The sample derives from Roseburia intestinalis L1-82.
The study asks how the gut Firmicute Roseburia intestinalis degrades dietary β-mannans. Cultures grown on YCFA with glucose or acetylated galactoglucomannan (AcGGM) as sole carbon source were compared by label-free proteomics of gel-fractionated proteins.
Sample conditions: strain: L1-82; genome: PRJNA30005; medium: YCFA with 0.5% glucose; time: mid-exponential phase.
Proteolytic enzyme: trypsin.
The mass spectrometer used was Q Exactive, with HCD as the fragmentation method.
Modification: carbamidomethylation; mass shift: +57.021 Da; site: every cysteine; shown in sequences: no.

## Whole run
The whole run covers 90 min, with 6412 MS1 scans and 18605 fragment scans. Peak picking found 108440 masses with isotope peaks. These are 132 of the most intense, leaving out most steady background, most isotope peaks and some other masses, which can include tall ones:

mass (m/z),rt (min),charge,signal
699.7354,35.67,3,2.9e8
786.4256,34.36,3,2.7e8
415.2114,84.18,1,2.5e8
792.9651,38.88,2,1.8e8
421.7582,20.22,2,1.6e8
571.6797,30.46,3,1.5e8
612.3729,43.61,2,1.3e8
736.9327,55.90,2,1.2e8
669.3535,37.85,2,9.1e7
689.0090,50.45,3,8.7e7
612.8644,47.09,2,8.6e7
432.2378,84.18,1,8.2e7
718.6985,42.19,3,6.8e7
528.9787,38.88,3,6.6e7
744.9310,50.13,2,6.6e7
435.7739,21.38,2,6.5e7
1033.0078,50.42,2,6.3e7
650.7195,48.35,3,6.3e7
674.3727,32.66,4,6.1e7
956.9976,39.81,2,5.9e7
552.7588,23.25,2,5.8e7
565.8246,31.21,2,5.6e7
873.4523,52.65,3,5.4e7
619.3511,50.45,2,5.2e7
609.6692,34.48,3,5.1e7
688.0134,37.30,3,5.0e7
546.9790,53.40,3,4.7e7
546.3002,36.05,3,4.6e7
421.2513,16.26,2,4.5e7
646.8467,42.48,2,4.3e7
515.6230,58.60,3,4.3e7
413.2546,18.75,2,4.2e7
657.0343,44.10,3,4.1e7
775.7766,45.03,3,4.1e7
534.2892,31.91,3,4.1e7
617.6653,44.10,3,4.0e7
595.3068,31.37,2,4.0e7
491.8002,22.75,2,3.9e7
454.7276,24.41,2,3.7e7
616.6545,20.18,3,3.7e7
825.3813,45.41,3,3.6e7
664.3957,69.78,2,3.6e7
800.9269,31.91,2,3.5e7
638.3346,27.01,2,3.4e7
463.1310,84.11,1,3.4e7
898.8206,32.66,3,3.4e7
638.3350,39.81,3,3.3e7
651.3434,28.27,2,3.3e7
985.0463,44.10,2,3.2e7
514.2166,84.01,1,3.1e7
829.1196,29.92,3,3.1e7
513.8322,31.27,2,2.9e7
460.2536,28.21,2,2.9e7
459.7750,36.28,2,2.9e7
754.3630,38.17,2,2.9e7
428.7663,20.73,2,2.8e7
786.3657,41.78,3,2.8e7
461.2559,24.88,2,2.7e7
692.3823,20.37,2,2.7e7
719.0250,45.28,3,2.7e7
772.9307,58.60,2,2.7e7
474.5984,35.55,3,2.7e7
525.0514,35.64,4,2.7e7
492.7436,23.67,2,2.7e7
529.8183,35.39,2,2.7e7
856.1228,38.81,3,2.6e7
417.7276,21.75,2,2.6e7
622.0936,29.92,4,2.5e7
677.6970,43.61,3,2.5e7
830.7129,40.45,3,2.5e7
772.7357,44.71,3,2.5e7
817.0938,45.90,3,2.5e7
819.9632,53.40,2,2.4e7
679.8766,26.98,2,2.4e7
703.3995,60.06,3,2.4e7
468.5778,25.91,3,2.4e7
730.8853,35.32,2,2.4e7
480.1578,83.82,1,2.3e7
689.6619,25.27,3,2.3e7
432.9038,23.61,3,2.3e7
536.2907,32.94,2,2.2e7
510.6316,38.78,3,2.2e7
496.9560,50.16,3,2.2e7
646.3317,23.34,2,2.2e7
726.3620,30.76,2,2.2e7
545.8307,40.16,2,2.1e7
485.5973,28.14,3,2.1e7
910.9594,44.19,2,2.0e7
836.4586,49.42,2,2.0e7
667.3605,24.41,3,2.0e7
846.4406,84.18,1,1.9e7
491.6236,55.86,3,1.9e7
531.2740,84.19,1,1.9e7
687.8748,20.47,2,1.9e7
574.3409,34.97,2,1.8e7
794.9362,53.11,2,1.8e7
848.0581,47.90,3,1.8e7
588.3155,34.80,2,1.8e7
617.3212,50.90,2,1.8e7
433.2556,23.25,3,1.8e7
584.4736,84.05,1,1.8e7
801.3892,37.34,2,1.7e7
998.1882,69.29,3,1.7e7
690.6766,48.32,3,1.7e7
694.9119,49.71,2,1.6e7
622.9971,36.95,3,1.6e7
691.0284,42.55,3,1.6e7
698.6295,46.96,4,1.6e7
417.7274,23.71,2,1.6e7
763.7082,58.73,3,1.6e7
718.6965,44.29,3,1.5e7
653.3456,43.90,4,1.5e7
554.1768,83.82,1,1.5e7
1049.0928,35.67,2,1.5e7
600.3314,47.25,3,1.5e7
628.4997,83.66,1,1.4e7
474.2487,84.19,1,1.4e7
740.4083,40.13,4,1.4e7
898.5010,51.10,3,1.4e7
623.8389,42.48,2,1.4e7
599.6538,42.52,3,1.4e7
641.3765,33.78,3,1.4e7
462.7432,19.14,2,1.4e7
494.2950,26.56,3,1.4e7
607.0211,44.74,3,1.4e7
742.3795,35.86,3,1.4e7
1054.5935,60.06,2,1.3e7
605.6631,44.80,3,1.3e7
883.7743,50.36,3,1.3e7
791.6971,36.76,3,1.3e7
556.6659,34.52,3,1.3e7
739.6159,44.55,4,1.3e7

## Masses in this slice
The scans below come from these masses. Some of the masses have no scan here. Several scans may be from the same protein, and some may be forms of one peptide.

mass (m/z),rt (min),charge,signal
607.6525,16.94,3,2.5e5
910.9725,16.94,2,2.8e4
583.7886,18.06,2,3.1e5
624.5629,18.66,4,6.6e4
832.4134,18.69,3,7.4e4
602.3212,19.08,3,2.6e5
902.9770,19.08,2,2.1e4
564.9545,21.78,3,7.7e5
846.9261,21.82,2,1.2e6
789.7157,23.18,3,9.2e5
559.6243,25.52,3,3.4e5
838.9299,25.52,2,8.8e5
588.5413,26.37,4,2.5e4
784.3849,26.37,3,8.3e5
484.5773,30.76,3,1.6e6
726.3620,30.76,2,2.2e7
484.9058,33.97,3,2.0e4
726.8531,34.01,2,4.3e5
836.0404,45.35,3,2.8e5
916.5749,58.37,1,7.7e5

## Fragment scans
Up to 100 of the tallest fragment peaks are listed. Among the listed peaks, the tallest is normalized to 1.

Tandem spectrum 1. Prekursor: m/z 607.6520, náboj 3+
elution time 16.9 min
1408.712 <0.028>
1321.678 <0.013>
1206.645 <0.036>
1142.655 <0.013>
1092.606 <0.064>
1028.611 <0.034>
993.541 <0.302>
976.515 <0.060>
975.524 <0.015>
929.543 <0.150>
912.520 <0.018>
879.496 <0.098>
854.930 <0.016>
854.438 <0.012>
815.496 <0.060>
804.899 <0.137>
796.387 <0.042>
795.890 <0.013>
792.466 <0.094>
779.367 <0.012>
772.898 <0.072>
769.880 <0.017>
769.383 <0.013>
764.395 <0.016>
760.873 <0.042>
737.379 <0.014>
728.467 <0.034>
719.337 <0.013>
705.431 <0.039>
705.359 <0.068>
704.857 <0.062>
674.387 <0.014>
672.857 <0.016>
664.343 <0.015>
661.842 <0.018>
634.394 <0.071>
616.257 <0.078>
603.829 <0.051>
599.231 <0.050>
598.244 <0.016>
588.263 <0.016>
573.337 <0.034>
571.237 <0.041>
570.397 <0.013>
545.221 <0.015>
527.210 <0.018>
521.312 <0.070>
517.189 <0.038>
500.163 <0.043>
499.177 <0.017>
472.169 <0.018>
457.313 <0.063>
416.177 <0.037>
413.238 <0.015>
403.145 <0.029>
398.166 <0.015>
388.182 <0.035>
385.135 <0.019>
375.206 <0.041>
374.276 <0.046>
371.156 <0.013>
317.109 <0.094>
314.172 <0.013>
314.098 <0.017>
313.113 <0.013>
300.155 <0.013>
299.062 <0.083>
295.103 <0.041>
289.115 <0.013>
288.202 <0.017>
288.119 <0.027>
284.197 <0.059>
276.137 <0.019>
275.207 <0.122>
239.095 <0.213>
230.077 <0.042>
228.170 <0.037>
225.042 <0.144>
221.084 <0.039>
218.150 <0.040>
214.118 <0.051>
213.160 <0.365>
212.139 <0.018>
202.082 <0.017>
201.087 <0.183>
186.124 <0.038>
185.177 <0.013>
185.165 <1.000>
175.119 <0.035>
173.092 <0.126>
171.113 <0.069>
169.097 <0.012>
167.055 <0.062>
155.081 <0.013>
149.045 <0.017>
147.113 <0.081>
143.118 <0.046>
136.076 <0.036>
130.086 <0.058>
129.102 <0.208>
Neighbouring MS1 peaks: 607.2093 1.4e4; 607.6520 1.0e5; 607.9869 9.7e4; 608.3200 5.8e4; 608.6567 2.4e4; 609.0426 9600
Interpretation: IVAESDNVNSSAIM[Oxidation]VKK (high)
From: ABC transporter, substrate-binding protein, family 3 (RIL182_00217, C7GCP2)
Fragment ions: 129.102 y1-18, 130.086 y1-17, 143.118 internal VA-28, 147.113 y1, 171.113 internal VA, 173.092 internal AE-28, 185.165 a2, 186.124 internal NV-28, 201.087 internal AE, 202.082 internal NS, 213.160 b2, 214.118 internal NV, 228.170 internal VK, 230.077 internal DN, 275.207 y2, 284.197 b3, 288.119 internal AES, 289.115 internal NSS, 300.155 internal VAE, 317.109 internal SDN, 374.276 y3, 375.206 internal M[Oxidation]VK, 388.182 internal VNSS, 403.145 internal AESD, 413.238 b4, 416.177 internal SDNV, 457.313 y4-64, 521.312 y4, 570.397 y5-64, 603.829 y11^2+, 634.394 y5, 672.857 y13-64^2+, 704.857 y13^2+, 705.359 y13^2+ iso1, 705.431 y6, 728.467 y7-64, 737.379 y14-64^2+, 760.873 y14-17^2+, 769.383 y14^2+, 769.880 y14^2+ iso1, 772.898 y15-64^2+, 792.466 y7, 795.890 y15-18^2+, 796.387 y15-17^2+, 804.899 y15^2+, 815.496 y8-64, 854.438 y16^2+, 879.496 y8, 929.543 y9-64, 975.524 y9-18, 976.515 y9-17, 993.541 y9, 1028.611 y10-64, 1092.606 y10, 1142.655 y11-64, 1206.645 y11, 1321.678 y12, 1408.712 y13

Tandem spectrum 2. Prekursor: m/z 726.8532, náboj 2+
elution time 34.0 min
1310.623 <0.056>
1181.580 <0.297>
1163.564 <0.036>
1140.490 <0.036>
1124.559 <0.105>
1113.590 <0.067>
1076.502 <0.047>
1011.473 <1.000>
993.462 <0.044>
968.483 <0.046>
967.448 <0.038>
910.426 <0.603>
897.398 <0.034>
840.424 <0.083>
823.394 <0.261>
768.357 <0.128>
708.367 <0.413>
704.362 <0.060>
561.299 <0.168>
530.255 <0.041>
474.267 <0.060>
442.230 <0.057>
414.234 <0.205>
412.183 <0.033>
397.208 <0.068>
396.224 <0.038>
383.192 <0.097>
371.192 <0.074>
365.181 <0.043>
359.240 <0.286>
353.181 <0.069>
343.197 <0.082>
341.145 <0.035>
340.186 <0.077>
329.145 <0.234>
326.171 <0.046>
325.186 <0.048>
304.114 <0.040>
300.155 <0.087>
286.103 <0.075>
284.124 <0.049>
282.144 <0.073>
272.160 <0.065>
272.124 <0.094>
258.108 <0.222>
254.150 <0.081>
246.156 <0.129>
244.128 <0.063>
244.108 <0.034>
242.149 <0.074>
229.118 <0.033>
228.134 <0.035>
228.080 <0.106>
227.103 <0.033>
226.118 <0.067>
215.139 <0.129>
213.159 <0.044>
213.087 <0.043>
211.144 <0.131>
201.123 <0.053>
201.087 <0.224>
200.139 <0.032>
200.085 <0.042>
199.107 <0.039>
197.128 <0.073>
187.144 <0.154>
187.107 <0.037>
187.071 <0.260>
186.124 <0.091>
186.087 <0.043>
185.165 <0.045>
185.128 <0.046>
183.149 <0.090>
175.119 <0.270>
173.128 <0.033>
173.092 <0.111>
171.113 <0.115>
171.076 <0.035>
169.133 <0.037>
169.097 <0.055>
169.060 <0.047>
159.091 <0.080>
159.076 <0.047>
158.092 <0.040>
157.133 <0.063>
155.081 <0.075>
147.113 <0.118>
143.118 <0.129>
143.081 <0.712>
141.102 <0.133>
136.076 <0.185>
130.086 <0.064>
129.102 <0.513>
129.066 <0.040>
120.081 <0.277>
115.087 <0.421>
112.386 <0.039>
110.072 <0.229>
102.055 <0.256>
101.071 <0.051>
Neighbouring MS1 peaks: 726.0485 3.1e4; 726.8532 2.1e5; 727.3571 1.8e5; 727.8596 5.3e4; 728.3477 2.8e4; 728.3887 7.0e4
Interpretation: AAEGLTSN[Deamidated]FSDIAR (high)
From: ABC transporter, substrate-binding protein, family 3 (RIL182_00217, C7GCP2)
Fragment ions: 102.055 immonium E, 115.087 a2, 120.081 immonium F, 143.081 b2, 143.118 internal GL-28, 157.133 internal IA-28, 158.092 y1-17, 159.076 internal EG-28, 169.060 internal EG-18, 171.113 internal GL, 173.092 internal AE-28, 175.119 y1, 185.128 internal IA, 187.071 internal EG, 187.144 internal LT-28, 197.128 internal LT-18, 201.087 internal AE, 201.123 internal DI-28, 215.139 internal LT, 229.118 internal DI, 244.128 a3, 246.156 y2, 254.150 internal GLT-18, 258.108 internal AEG, 272.124 b3, 272.160 internal GLT, 282.144 internal EGL-18, 286.103 internal TSN[Deamidated]-18, 300.155 internal EGL, 304.114 internal TSN[Deamidated], 329.145 b4, 359.240 y3, 371.192 internal AEGL, 414.234 a5, 442.230 b5, 474.267 y4, 561.299 y5, 708.367 y6, 823.394 y7, 910.426 y8, 993.462 y9-18, 1011.473 y9, 1124.559 y10, 1163.564 y11-18, 1181.580 y11, 1310.623 y12

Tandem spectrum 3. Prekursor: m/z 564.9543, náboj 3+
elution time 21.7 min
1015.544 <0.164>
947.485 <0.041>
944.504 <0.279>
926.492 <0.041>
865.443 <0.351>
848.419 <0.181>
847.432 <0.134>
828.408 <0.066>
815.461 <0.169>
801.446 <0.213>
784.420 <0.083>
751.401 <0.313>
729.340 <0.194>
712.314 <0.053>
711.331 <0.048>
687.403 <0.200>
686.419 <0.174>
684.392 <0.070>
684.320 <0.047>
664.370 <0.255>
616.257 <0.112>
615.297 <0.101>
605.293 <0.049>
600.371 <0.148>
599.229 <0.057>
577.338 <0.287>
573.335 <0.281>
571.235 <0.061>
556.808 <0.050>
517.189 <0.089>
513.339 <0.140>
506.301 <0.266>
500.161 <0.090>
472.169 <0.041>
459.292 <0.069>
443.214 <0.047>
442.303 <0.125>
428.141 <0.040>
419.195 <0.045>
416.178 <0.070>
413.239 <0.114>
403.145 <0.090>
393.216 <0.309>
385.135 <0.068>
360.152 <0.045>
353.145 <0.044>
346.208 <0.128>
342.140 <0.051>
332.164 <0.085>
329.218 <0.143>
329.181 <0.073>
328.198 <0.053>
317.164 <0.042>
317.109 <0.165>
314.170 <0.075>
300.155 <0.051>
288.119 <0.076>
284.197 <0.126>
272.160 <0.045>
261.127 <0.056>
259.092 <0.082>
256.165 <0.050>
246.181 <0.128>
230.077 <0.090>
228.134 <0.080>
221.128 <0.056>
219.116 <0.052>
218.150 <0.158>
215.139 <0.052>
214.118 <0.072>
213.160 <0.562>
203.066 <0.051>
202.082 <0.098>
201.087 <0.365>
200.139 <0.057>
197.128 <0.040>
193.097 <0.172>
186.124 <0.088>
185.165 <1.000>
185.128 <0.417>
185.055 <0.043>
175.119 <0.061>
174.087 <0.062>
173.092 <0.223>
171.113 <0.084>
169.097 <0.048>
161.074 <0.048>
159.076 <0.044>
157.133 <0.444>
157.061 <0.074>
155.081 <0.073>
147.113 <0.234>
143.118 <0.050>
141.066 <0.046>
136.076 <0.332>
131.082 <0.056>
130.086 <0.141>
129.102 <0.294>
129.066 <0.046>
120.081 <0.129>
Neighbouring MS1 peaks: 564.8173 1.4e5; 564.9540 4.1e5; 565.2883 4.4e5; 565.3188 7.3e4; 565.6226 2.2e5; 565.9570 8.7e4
Relative to scan 1, this peptide measures about 128.09 Da lighter. Recurring here: that scan's b2, b3, b4 and y1. Shifted by that mass: scan 1's y3 to 246.181 (y2 here), y4 to 393.216 (y3 here), y5 to 506.301 (y4 here), y6 to 577.338 (y5 here), y7 to 664.370 (y6 here).
Interpretation: IVAESDNVNSSAIM[Oxidation]VK (high)
From: ABC transporter, substrate-binding protein, family 3 (RIL182_00217, C7GCP2)
Fragment ions: 129.102 y1-18, 130.086 y1-17, 147.113 y1, 185.165 a2, 213.160 b2, 246.181 y2, 272.160 internal SAI, 284.197 b3, 288.119 internal AES, 300.155 internal VAE, 317.109 internal SDN, 329.218 y3-64, 332.164 internal AIM[Oxidation], 360.152 internal NSSA, 393.216 y3, 403.145 internal AESD, 413.239 b4, 416.178 internal SDNV, 419.195 internal SAIM[Oxidation], 442.303 y4-64, 506.301 y4, 513.339 y5-64, 577.338 y5, 600.371 y6-64, 615.297 b6, 664.370 y6, 687.403 y7-64, 711.331 b7-18, 712.314 b7-17, 729.340 b7, 751.401 y7, 801.446 y8-64, 828.408 b8, 847.432 y8-18, 848.419 y8-17, 865.443 y8, 947.485 y9-17

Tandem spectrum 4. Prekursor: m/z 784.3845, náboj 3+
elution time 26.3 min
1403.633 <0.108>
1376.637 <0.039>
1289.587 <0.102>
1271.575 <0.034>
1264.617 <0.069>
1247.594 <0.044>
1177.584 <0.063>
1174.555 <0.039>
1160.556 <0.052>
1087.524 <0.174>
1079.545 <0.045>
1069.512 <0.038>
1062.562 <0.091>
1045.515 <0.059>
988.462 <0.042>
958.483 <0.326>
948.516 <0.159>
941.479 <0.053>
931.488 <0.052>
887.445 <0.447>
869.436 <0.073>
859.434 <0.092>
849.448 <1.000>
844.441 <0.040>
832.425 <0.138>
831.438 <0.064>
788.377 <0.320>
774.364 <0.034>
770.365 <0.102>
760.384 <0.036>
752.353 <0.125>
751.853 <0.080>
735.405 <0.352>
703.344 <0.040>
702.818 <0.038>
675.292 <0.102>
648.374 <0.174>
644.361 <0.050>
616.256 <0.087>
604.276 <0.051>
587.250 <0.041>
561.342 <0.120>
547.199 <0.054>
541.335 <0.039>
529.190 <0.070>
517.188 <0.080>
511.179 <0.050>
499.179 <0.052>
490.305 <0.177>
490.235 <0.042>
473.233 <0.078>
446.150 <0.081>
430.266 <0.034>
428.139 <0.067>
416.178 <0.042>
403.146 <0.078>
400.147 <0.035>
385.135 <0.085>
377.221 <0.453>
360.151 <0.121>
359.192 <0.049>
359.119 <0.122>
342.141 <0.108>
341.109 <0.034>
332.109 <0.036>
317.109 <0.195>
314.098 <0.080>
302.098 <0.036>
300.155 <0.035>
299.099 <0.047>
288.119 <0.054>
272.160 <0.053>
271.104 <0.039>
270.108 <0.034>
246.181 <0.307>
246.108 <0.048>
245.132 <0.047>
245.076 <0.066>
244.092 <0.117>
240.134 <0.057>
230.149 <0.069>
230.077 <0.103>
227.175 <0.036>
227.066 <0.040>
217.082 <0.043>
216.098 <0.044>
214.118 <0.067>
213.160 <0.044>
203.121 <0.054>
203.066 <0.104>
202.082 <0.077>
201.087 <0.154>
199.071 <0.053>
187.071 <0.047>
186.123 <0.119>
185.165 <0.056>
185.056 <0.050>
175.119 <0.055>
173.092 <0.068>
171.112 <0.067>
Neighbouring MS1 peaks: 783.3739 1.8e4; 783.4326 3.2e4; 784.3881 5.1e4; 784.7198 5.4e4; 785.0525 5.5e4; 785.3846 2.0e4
Interpretation: GGEDSTKIVAESDNVNSSAIMVK (high)
From: ABC transporter, substrate-binding protein, family 3 (RIL182_00217, C7GCP2)
Fragment ions: 171.112 internal VA, 173.092 internal AE-28, 185.056 internal DS-18, 185.165 internal IV-28, 186.123 internal NV-28, 187.071 internal GE, 199.071 internal ES-18, 201.087 internal AE, 202.082 internal NS, 203.066 internal DS, 213.160 internal IV, 214.118 internal NV, 216.098 a3, 217.082 internal ES, 227.066 internal ED-18, 230.077 internal DN, 230.149 internal TK, 244.092 b3, 245.076 internal ED, 245.132 internal IM, 246.108 internal SSA, 246.181 y2, 270.108 internal AES-18, 272.160 internal SAI, 288.119 internal AES, 299.099 internal SDN-18, 300.155 internal VAE, 302.098 internal GED, 314.098 internal EDS-18, 317.109 internal SDN, 332.109 internal EDS, 341.109 b4-18, 359.119 b4, 359.192 internal SSAI, 360.151 internal NSSA, 377.221 y3, 403.146 internal AESD, 416.178 internal SDNV, 428.139 b5-18, 430.266 internal STKI, 446.150 b5, 490.305 y4, 529.190 b6-18, 547.199 b6, 561.342 y5, 648.374 y6, 675.292 b7, 735.405 y7, 751.853 b15^2+, 752.353 b15^2+ iso1, 760.384 a8, 770.365 b8-18, 788.377 b8, 831.438 y8-18, 832.425 y8-17, 849.448 y8, 869.436 b9-18, 887.445 b9, 931.488 y9-17, 948.516 y9, 958.483 b10, 1062.562 y10, 1069.512 b11-18, 1087.524 b11, 1160.556 y11-17, 1174.555 b12, 1177.584 y11, 1247.594 y12-17, 1264.617 y12, 1271.575 b13-18, 1289.587 b13, 1376.637 y13-17, 1403.633 b14

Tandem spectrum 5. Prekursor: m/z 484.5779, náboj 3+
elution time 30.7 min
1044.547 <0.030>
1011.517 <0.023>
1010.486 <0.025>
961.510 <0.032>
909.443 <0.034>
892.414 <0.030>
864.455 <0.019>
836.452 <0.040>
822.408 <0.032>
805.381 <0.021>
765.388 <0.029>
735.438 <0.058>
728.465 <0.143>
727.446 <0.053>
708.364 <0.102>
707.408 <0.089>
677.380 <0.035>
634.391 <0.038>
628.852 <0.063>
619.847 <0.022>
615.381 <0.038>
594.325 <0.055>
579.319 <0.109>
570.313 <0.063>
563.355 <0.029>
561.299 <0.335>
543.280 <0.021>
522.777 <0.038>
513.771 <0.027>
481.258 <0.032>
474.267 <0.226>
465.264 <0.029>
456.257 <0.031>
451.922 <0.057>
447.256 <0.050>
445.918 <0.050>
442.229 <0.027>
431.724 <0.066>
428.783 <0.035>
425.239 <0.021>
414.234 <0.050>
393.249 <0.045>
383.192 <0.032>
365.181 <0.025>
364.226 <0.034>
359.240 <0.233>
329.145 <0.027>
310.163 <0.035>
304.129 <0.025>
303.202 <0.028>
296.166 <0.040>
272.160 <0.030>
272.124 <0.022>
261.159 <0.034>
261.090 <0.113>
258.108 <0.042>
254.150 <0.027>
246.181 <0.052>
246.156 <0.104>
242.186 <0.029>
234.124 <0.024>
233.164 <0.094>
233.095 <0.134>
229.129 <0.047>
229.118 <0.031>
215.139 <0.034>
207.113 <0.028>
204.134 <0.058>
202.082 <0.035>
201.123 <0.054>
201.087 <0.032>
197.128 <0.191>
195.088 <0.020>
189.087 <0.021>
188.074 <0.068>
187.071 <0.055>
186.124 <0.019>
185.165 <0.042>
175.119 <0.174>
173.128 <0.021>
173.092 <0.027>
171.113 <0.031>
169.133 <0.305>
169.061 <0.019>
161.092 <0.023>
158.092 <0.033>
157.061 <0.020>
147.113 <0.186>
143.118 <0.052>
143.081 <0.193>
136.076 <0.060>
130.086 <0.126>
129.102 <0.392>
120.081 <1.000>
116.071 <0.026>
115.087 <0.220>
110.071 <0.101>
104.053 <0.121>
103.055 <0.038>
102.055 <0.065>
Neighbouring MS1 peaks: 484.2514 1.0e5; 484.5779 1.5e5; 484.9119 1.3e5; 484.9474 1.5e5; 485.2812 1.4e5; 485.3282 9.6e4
Against scan 2, this peptide measures about 0.98 Da lighter. The peaks in common include that scan's b4, b5, y1, y2, y3, y4, y5 and y6. Shifted by that mass: scan 2's y7 to 822.408, y8 to 909.443, y9 to 1010.486.
Interpretation: AAEGLTSNFSDIAR (high)
From: ABC transporter, substrate-binding protein, family 3 (RIL182_00217, C7GCP2)
Fragment ions: 102.055 immonium E, 115.087 a2, 120.081 immonium F, 143.081 b2, 158.092 y1-17, 175.119 y1, 229.129 y2-17, 246.156 y2, 254.150 internal GLT-18, 258.108 internal AEG, 272.124 b3, 272.160 internal GLT, 329.145 b4, 359.240 y3, 414.234 a5, 442.229 b5, 456.257 y4-18, 474.267 y4, 543.280 b6, 561.299 y5, 708.364 y6, 805.381 y7-17, 822.408 y7, 892.414 y8-17, 909.443 y8, 1010.486 y9
Apparently also in the isolation window: MELFGSVGK (2+), giving 147.113 y1, 204.134 y2, 261.090 b2, 303.202 y3, 447.256 y5, 594.325 y6, 707.408 y7, 836.452 y8

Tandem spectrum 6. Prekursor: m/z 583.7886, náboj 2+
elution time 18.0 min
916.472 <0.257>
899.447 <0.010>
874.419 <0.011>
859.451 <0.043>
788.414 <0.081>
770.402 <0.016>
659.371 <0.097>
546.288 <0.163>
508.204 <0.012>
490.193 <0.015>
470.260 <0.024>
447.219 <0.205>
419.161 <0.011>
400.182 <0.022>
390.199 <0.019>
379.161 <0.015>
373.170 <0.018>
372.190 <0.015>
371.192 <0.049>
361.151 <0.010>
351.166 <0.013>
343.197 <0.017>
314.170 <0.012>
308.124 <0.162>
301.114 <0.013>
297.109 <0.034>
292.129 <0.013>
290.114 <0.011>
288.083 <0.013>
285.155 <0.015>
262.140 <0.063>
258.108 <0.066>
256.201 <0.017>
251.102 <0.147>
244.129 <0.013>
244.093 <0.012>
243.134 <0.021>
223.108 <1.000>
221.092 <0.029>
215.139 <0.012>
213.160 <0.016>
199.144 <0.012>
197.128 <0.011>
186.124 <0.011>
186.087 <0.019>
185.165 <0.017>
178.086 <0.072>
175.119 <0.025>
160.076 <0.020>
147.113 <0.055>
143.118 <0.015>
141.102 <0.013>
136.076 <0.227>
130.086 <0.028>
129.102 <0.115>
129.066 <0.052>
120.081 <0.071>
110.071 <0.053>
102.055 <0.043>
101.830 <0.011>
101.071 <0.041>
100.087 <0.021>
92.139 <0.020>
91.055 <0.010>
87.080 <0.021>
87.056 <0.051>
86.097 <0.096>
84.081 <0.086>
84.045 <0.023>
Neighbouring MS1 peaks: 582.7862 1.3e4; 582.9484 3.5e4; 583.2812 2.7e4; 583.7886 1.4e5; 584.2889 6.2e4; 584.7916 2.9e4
Interpretation: SYGAEIVGQDK (high)
From: ABC transporter, substrate-binding protein, family 3 (RIL182_00217, C7GCP2)
Fragment ions: 84.045 immonium E-18, 84.081 immonium K-17, 86.097 immonium L/I, 101.071 immonium Q, 102.055 immonium E, 129.066 internal GA, 129.102 y1-18, 130.086 y1-17, 136.076 immonium Y, 147.113 y1, 185.165 internal IV-28, 186.087 internal GQ, 213.160 internal IV, 215.139 internal EI-28, 221.092 internal YG, 223.108 a2, 243.134 internal EI, 244.093 internal QD, 244.129 y2-18, 251.102 b2, 258.108 internal GAE, 262.140 y2, 285.155 internal VGQ, 290.114 b3-18, 292.129 internal YGA, 301.114 internal GQD, 308.124 b3, 314.170 internal AEI, 351.166 a4, 361.151 b4-18, 371.192 internal GAEI, 372.190 y3-18, 373.170 y3-17, 379.161 b4, 390.199 y3, 400.182 internal VGQD, 447.219 y4, 490.193 b5-18, 508.204 b5, 546.288 y5, 659.371 y6, 770.402 y7-18, 788.414 y7, 859.451 y8, 899.447 y9-17, 916.472 y9

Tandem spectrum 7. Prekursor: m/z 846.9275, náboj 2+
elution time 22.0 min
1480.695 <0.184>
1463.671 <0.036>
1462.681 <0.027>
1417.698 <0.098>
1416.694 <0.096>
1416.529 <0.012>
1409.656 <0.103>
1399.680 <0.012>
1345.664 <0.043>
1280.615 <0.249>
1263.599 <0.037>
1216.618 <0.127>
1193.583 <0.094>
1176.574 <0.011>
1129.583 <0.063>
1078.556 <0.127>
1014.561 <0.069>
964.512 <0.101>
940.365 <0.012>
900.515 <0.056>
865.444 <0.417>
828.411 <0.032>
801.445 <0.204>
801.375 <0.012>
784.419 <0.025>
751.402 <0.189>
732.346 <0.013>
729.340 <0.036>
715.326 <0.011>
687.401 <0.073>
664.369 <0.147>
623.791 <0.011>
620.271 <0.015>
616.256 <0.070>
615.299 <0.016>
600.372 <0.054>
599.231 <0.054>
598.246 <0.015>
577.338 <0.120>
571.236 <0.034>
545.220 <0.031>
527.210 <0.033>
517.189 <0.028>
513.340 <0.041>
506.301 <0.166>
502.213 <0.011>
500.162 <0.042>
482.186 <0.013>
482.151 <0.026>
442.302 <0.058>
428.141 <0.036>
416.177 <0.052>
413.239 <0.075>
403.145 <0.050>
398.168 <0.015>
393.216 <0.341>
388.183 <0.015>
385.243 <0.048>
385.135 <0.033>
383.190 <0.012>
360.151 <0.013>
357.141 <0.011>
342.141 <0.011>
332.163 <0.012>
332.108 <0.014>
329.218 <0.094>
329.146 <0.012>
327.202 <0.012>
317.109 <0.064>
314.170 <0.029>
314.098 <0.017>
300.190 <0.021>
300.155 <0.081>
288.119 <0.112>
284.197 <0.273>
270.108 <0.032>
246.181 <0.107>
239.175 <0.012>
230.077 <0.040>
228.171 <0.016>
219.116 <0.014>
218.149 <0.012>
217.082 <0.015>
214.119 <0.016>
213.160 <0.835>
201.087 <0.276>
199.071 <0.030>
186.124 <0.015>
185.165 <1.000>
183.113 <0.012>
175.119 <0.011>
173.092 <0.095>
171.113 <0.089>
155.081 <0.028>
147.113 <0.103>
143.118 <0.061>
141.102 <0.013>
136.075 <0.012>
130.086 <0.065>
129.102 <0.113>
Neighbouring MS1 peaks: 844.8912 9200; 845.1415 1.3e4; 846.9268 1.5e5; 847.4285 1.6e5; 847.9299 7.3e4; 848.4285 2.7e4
Same neutral mass as scan 3, at another charge and at about the same time. Recurring here: scan 3's y1, y2, y3, y4, y5, y6, y7 and y8.
Interpretation: IVAESDNVNSSAIM[Oxidation]VK (high)
From: ABC transporter, substrate-binding protein, family 3 (RIL182_00217, C7GCP2)
Fragment ions: 129.102 y1-18, 130.086 y1-17, 143.118 internal VA-28, 147.113 y1, 171.113 internal VA, 173.092 internal AE-28, 185.165 a2, 186.124 internal NV-28, 199.071 internal ES-18, 201.087 internal AE, 213.160 b2, 214.119 internal NV, 217.082 internal ES, 228.171 y2-18, 230.077 internal DN, 246.181 y2, 270.108 internal AES-18, 284.197 b3, 288.119 internal AES, 300.155 internal VAE, 314.098 internal ESD-18, 317.109 internal SDN, 329.146 internal DNV, 329.218 y3-64, 332.108 internal ESD, 332.163 internal AIM[Oxidation], 360.151 internal NSSA, 385.243 a4, 388.183 internal VNSS, 393.216 y3, 403.145 internal AESD, 413.239 b4, 416.177 internal SDNV, 442.302 y4-64, 506.301 y4, 513.340 y5-64, 577.338 y5, 600.372 y6-64, 615.299 b6, 664.369 y6, 687.401 y7-64, 729.340 b7, 751.402 y7, 801.445 y8-64, 828.411 b8, 865.444 y8, 900.515 y9-64, 964.512 y9, 1014.561 y10-64, 1078.556 y10, 1129.583 y11-64, 1193.583 y11, 1216.618 y12-64, 1263.599 y12-17, 1280.615 y12, 1345.664 y13-64, 1409.656 y13, 1416.694 y14-64, 1417.698 y14-64 iso1, 1462.681 y14-18, 1463.671 y14-17, 1480.695 y14

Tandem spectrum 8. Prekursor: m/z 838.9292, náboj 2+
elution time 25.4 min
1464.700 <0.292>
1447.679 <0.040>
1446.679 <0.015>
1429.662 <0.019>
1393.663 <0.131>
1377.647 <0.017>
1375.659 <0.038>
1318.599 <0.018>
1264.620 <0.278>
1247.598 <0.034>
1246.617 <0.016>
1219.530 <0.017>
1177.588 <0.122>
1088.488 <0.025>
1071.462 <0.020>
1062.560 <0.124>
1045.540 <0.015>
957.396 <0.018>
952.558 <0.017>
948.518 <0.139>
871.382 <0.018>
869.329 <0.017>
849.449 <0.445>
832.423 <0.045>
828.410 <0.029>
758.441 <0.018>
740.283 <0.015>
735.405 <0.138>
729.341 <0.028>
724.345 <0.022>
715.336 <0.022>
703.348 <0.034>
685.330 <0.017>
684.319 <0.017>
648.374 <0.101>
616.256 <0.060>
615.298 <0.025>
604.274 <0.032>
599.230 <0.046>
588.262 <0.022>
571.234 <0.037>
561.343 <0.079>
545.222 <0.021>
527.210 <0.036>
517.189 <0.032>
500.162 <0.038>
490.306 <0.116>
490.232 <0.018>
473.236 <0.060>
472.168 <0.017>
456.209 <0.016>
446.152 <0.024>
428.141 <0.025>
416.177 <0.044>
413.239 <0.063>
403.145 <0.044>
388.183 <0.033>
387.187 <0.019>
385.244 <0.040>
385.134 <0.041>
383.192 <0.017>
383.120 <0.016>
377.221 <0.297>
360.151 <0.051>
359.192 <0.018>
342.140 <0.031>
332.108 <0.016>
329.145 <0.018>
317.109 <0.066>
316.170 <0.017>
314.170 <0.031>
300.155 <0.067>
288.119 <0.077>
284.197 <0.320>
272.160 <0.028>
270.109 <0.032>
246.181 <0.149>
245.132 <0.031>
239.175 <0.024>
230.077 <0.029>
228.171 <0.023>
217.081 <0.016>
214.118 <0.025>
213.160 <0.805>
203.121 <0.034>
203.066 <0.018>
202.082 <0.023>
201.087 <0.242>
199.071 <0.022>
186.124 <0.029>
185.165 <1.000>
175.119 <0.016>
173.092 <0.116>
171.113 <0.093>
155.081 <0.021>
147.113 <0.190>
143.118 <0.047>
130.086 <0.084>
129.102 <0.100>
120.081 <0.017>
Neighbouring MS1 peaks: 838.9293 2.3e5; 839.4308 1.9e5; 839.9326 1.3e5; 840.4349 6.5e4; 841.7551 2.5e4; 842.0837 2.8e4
Relative to scan 7, this peptide measures about 16.00 Da lighter. The peaks in common include that scan's b2, b3, b4, b6, b7, b8, y1 and y2. Shifted by that mass: that scan's y3 to 377.221, y4 to 490.306, y5 to 561.343, y6 to 648.374, y7 to 735.405.
Interpretation: IVAESDNVNSSAIMVK (high)
From: ABC transporter, substrate-binding protein, family 3 (RIL182_00217, C7GCP2)
Fragment ions: 129.102 y1-18, 130.086 y1-17, 143.118 internal VA-28, 147.113 y1, 171.113 internal VA, 173.092 internal AE-28, 185.165 a2, 186.124 internal NV-28, 199.071 internal ES-18, 201.087 internal AE, 202.082 internal NS, 203.066 internal SD, 213.160 b2, 214.118 internal NV, 217.081 internal ES, 228.171 y2-18, 230.077 internal DN, 245.132 internal IM, 246.181 y2, 270.109 internal AES-18, 272.160 internal SAI, 284.197 b3, 288.119 internal AES, 300.155 internal VAE, 316.170 internal AIM, 317.109 internal SDN, 329.145 internal DNV, 332.108 internal ESD, 359.192 internal SSAI, 360.151 internal NSSA, 377.221 y3, 385.244 a4, 387.187 internal VAES, 388.183 internal VNSS, 403.145 internal AESD, 413.239 b4, 416.177 internal SDNV, 446.152 internal ESDN, 490.306 y4, 561.343 y5, 615.298 b6, 648.374 y6, 724.345 y14-17^2+, 729.341 b7, 735.405 y7, 828.410 b8, 832.423 y8-17, 849.449 y8, 948.518 y9, 1045.540 y10-17, 1062.560 y10, 1177.588 y11, 1246.617 y12-18, 1247.598 y12-17, 1264.620 y12, 1375.659 y13-18, 1393.663 y13, 1446.679 y14-18, 1447.679 y14-17, 1464.700 y14

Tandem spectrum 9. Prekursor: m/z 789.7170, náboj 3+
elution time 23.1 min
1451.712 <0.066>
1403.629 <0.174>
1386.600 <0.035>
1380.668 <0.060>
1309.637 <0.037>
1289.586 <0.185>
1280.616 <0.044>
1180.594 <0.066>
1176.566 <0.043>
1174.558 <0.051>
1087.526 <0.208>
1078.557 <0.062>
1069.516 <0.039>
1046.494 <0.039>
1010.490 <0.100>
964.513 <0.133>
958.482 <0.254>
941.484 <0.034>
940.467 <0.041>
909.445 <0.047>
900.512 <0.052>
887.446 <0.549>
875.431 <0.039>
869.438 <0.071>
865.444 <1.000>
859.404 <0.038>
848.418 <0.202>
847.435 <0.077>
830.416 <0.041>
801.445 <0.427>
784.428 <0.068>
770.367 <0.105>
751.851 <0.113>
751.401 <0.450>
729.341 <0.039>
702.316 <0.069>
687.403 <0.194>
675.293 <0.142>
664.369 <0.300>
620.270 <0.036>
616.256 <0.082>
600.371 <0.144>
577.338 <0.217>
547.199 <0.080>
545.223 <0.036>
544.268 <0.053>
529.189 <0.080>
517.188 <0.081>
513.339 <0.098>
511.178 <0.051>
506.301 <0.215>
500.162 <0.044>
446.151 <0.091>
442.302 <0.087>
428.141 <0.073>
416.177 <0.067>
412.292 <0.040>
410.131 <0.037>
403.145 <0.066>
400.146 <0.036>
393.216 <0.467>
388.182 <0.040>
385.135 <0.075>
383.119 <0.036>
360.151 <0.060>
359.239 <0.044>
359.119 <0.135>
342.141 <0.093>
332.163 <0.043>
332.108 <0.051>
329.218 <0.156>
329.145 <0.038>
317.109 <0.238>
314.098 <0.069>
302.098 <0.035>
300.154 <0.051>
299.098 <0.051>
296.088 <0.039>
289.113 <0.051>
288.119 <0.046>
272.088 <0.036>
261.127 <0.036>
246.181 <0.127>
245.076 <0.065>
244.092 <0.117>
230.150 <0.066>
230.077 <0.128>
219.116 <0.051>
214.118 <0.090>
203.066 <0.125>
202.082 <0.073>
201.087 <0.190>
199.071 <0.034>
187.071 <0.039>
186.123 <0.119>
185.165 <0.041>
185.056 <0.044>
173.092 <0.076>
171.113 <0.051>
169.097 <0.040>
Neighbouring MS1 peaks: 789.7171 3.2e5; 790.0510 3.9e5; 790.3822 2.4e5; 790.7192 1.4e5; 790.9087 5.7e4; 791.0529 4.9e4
Compared with scan 4, the neutral mass is about 16.00 Da heavier. Recurring here: scan 4's b9, b10, b11, b12, b13, b14, b15^2+ and y2. Shifted by that mass: scan 4's y3 to 393.216, y4 to 506.301, y5 to 577.338, y6 to 664.369, y7 to 751.401.
Interpretation: GGEDSTKIVAESDNVNSSAIM[Oxidation]VK (high)
From: ABC transporter, substrate-binding protein, family 3 (RIL182_00217, C7GCP2)
Fragment ions: 171.113 internal VA, 173.092 internal AE-28, 185.056 internal DS-18, 186.123 internal NV-28, 187.071 internal GE, 201.087 internal AE, 202.082 internal NS, 203.066 internal DS, 214.118 internal NV, 230.077 internal DN, 230.150 internal TK, 244.092 b3, 245.076 internal ED, 246.181 y2, 261.127 internal IM[Oxidation], 288.119 internal AES, 289.113 internal NSS, 299.098 internal SDN-18, 300.154 internal VAE, 302.098 internal GED, 314.098 internal EDS-18, 317.109 internal SDN, 329.145 b7-18^2+, 329.218 y3-64, 332.108 internal EDS, 332.163 internal AIM[Oxidation], 359.119 b4, 360.151 internal NSSA, 388.182 internal VNSS, 393.216 y3, 403.145 internal AESD, 412.292 internal KIVA, 416.177 internal SDNV, 428.141 b5-18, 442.302 y4-64, 446.151 b5, 506.301 y4, 513.339 y5-64, 529.189 b6-18, 544.268 b11^2+, 547.199 b6, 577.338 y5, 600.371 y6-64, 664.369 y6, 675.293 b7, 687.403 y7-64, 702.316 b14^2+, 751.401 y7, 751.851 b15^2+, 770.367 b8-18, 801.445 y8-64, 847.435 y8-18, 848.418 y8-17, 865.444 y8, 869.438 b9-18, 887.446 b9, 900.512 y9-64, 940.467 b10-18, 958.482 b10, 964.513 y9, 1069.516 b11-18, 1078.557 y10, 1087.526 b11, 1174.558 b12, 1176.566 y11-17, 1280.616 y12, 1289.586 b13, 1386.600 b14-17, 1403.629 b14
Apparently also in the isolation window: KAAEGLTSNFSDIAR (2+), giving 359.239 y3, 909.445 y8, 1010.490 y9, 1180.594 y11, 1309.637 y12, 1380.668 y13, 1451.712 y14

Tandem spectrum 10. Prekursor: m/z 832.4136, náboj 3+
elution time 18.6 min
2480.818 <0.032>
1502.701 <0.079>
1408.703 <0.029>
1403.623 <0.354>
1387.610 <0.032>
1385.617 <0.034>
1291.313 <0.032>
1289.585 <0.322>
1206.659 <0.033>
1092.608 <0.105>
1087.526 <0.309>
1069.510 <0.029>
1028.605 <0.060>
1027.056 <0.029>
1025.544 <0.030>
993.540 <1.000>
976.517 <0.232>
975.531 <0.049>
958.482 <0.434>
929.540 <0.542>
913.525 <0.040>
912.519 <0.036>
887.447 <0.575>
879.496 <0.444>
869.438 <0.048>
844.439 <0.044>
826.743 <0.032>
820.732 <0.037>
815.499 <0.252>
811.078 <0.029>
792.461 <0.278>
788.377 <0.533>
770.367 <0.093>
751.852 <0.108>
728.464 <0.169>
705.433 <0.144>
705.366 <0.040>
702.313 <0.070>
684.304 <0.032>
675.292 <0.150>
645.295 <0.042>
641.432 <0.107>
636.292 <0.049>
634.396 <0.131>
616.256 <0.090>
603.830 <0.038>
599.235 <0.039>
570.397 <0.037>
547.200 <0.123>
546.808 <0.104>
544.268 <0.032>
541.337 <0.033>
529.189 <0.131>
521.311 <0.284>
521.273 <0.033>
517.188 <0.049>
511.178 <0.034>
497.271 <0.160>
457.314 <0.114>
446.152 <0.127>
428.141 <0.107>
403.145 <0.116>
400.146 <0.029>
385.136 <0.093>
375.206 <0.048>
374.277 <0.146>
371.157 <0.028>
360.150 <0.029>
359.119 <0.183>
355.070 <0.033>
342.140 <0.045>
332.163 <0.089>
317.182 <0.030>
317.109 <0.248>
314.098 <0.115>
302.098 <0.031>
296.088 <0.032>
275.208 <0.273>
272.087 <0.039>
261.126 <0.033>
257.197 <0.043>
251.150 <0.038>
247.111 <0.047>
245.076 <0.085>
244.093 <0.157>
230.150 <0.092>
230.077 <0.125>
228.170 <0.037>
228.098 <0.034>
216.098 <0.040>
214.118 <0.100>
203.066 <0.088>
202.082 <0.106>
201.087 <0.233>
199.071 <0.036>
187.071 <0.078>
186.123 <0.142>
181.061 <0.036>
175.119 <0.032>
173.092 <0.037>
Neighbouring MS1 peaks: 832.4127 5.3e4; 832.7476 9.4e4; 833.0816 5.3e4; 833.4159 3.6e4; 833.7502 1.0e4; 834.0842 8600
Compared with scan 9, this peptide measures about 128.09 Da heavier. Recurring here: that scan's b9, b10, b11, b11^2+, b13, b14, b14^2+ and b15^2+. Shifted by that mass: scan 9's y2 to 374.277 (y3 here), y3 to 521.311 (y4 here), y4 to 634.396 (y5 here), y5 to 705.433 (y6 here), y6 to 792.461 (y7 here).
Interpretation: GGEDSTKIVAESDNVNSSAIM[Oxidation]VKK (high)
From: ABC transporter, substrate-binding protein, family 3 (RIL182_00217, C7GCP2)
Fragment ions: 173.092 internal AE-28, 186.123 internal NV-28, 187.071 internal GE, 201.087 internal AE, 202.082 internal NS, 203.066 internal DS, 214.118 internal NV, 216.098 a3, 228.170 internal VK, 230.077 internal DN, 230.150 internal TK, 244.093 b3, 245.076 internal ED, 247.111 internal M[Oxidation]V, 257.197 y2-18, 261.126 internal IM[Oxidation], 275.208 y2, 302.098 internal GED, 317.109 internal SDN, 317.182 internal STK, 332.163 internal AIM[Oxidation], 359.119 b4, 360.150 internal NSSA, 374.277 y3, 375.206 internal M[Oxidation]VK, 403.145 internal AESD, 428.141 b5-18, 446.152 b5, 457.314 y4-64, 497.271 y9^2+, 521.311 y4, 529.189 b6-18, 544.268 b11^2+, 546.808 y10^2+, 547.200 b6, 570.397 y5-64, 603.830 y11^2+, 634.396 y5, 636.292 b13-18^2+, 641.432 y6-64, 645.295 b13^2+, 675.292 b7, 702.313 b14^2+, 705.433 y6, 728.464 y7-64, 751.852 b15^2+, 770.367 b8-18, 788.377 b8, 792.461 y7, 811.078 p-64^3+, 815.499 y8-64, 826.743 p-17^3+, 869.438 b9-18, 879.496 y8, 887.447 b9, 929.540 y9-64, 958.482 b10, 975.531 y9-18, 976.517 y9-17, 993.540 y9, 1025.544 y19^2+, 1028.605 y10-64, 1069.510 b11-18, 1087.526 b11, 1092.608 y10, 1206.659 y11, 1289.585 b13, 1385.617 b14-18, 1403.623 b14, 1408.703 y13, 1502.701 b15

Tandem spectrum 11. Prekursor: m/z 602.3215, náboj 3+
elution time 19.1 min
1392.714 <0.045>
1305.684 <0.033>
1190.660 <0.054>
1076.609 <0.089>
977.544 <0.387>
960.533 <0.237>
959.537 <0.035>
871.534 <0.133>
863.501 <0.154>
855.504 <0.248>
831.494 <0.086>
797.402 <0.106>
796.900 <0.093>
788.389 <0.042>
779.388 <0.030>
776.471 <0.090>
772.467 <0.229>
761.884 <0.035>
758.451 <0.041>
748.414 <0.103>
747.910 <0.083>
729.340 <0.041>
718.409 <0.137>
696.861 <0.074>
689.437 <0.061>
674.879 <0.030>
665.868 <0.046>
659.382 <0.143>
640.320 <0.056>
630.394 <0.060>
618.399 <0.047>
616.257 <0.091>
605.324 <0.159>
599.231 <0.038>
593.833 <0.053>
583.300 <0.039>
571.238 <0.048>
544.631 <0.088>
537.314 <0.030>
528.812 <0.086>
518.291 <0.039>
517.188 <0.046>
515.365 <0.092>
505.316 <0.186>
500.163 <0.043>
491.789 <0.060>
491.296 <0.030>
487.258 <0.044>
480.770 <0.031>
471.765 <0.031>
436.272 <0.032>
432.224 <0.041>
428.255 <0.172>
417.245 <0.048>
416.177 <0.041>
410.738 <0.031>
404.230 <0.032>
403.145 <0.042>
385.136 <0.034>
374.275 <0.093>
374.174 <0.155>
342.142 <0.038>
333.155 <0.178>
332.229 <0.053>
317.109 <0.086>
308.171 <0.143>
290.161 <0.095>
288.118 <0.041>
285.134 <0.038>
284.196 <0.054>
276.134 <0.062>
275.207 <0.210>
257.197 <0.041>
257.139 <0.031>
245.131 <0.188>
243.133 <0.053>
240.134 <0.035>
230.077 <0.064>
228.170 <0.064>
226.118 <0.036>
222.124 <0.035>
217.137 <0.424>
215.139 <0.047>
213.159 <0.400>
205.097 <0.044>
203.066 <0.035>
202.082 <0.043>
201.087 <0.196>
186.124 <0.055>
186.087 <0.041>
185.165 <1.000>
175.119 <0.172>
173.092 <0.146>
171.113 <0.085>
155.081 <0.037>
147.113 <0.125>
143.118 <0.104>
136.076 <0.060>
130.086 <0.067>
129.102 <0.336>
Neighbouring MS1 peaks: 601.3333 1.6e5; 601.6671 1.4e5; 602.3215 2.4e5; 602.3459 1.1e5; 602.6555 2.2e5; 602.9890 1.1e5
Relative to scan 1, this peptide measures about 15.99 Da lighter. The peaks in common include that scan's b2, b3, y1, y2 and y3. Moved by the same mass: that scan's y4 to 505.316, y5 to 618.399, y6 to 689.437, y7 to 776.471, y8 to 863.501.
Interpretation: IVAESDNVNSSAIMVKK (high)
From: ABC transporter, substrate-binding protein, family 3 (RIL182_00217, C7GCP2)
Fragment ions: 129.102 y1-18, 130.086 y1-17, 147.113 y1, 185.165 a2, 213.159 b2, 257.197 y2-18, 275.207 y2, 284.196 b3, 288.118 internal AES, 317.109 internal SDN, 374.275 y3, 403.145 internal AESD, 416.177 internal SDNV, 505.316 y4, 618.399 y5, 689.437 y6, 696.861 y13^2+, 729.340 b7, 758.451 y7-18, 776.471 y7, 788.389 y15-17^2+, 796.900 y15^2+, 797.402 y15^2+ iso1, 863.501 y8, 959.537 y9-18, 977.544 y9, 1076.609 y10, 1190.660 y11, 1305.684 y12, 1392.714 y13
Apparently also in the isolation window: GLHFQINHPQDKLVR (3+), giving 171.113 b2, 175.119 y1, 308.171 b3, 515.365 y4, 583.300 b5, 630.394 y5, 855.504 y7

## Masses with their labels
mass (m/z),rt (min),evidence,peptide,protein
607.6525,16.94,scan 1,IVAESDNVNSSAIM[Oxidation]VKK,"ABC transporter, substrate-binding protein, family 3 (C7GCP2)"
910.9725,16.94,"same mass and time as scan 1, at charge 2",IVAESDNVNSSAIM[Oxidation]VKK,"ABC transporter, substrate-binding protein, family 3 (C7GCP2)"
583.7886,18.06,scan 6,SYGAEIVGQDK,"ABC transporter, substrate-binding protein, family 3 (C7GCP2)"
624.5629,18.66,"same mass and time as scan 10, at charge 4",GGEDSTKIVAESDNVNSSAIM[Oxidation]VKK,"ABC transporter, substrate-binding protein, family 3 (C7GCP2)"
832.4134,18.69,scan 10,GGEDSTKIVAESDNVNSSAIM[Oxidation]VKK,"ABC transporter, substrate-binding protein, family 3 (C7GCP2)"
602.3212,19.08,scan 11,IVAESDNVNSSAIMVKK,"ABC transporter, substrate-binding protein, family 3 (C7GCP2)"
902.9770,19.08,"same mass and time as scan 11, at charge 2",IVAESDNVNSSAIMVKK,"ABC transporter, substrate-binding protein, family 3 (C7GCP2)"
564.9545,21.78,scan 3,IVAESDNVNSSAIM[Oxidation]VK,"ABC transporter, substrate-binding protein, family 3 (C7GCP2)"
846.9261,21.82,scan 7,IVAESDNVNSSAIM[Oxidation]VK,"ABC transporter, substrate-binding protein, family 3 (C7GCP2)"
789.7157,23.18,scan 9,GGEDSTKIVAESDNVNSSAIM[Oxidation]VK,"ABC transporter, substrate-binding protein, family 3 (C7GCP2)"
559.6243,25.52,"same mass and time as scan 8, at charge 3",IVAESDNVNSSAIMVK,"ABC transporter, substrate-binding protein, family 3 (C7GCP2)"
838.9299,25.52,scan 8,IVAESDNVNSSAIMVK,"ABC transporter, substrate-binding protein, family 3 (C7GCP2)"
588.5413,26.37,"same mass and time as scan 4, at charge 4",GGEDSTKIVAESDNVNSSAIMVK,"ABC transporter, substrate-binding protein, family 3 (C7GCP2)"
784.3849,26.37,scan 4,GGEDSTKIVAESDNVNSSAIMVK,"ABC transporter, substrate-binding protein, family 3 (C7GCP2)"
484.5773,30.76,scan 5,AAEGLTSNFSDIAR,"ABC transporter, substrate-binding protein, family 3 (C7GCP2)"
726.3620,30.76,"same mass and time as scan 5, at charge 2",AAEGLTSNFSDIAR,"ABC transporter, substrate-binding protein, family 3 (C7GCP2)"
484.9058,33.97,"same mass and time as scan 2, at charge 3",AAEGLTSN[Deamidated]FSDIAR,"ABC transporter, substrate-binding protein, family 3 (C7GCP2)"
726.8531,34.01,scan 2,AAEGLTSN[Deamidated]FSDIAR,"ABC transporter, substrate-binding protein, family 3 (C7GCP2)"
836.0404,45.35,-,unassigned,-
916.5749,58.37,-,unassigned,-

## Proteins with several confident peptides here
- Scans 1, 2, 3, 4, 5, 6, 7, 8, 9, 10 and 11: 6 peptides of ABC transporter, substrate-binding protein, family 3 (RIL182_00217, C7GCP2). These scans cover residues 169-193 and 224-247 of its 284 residues.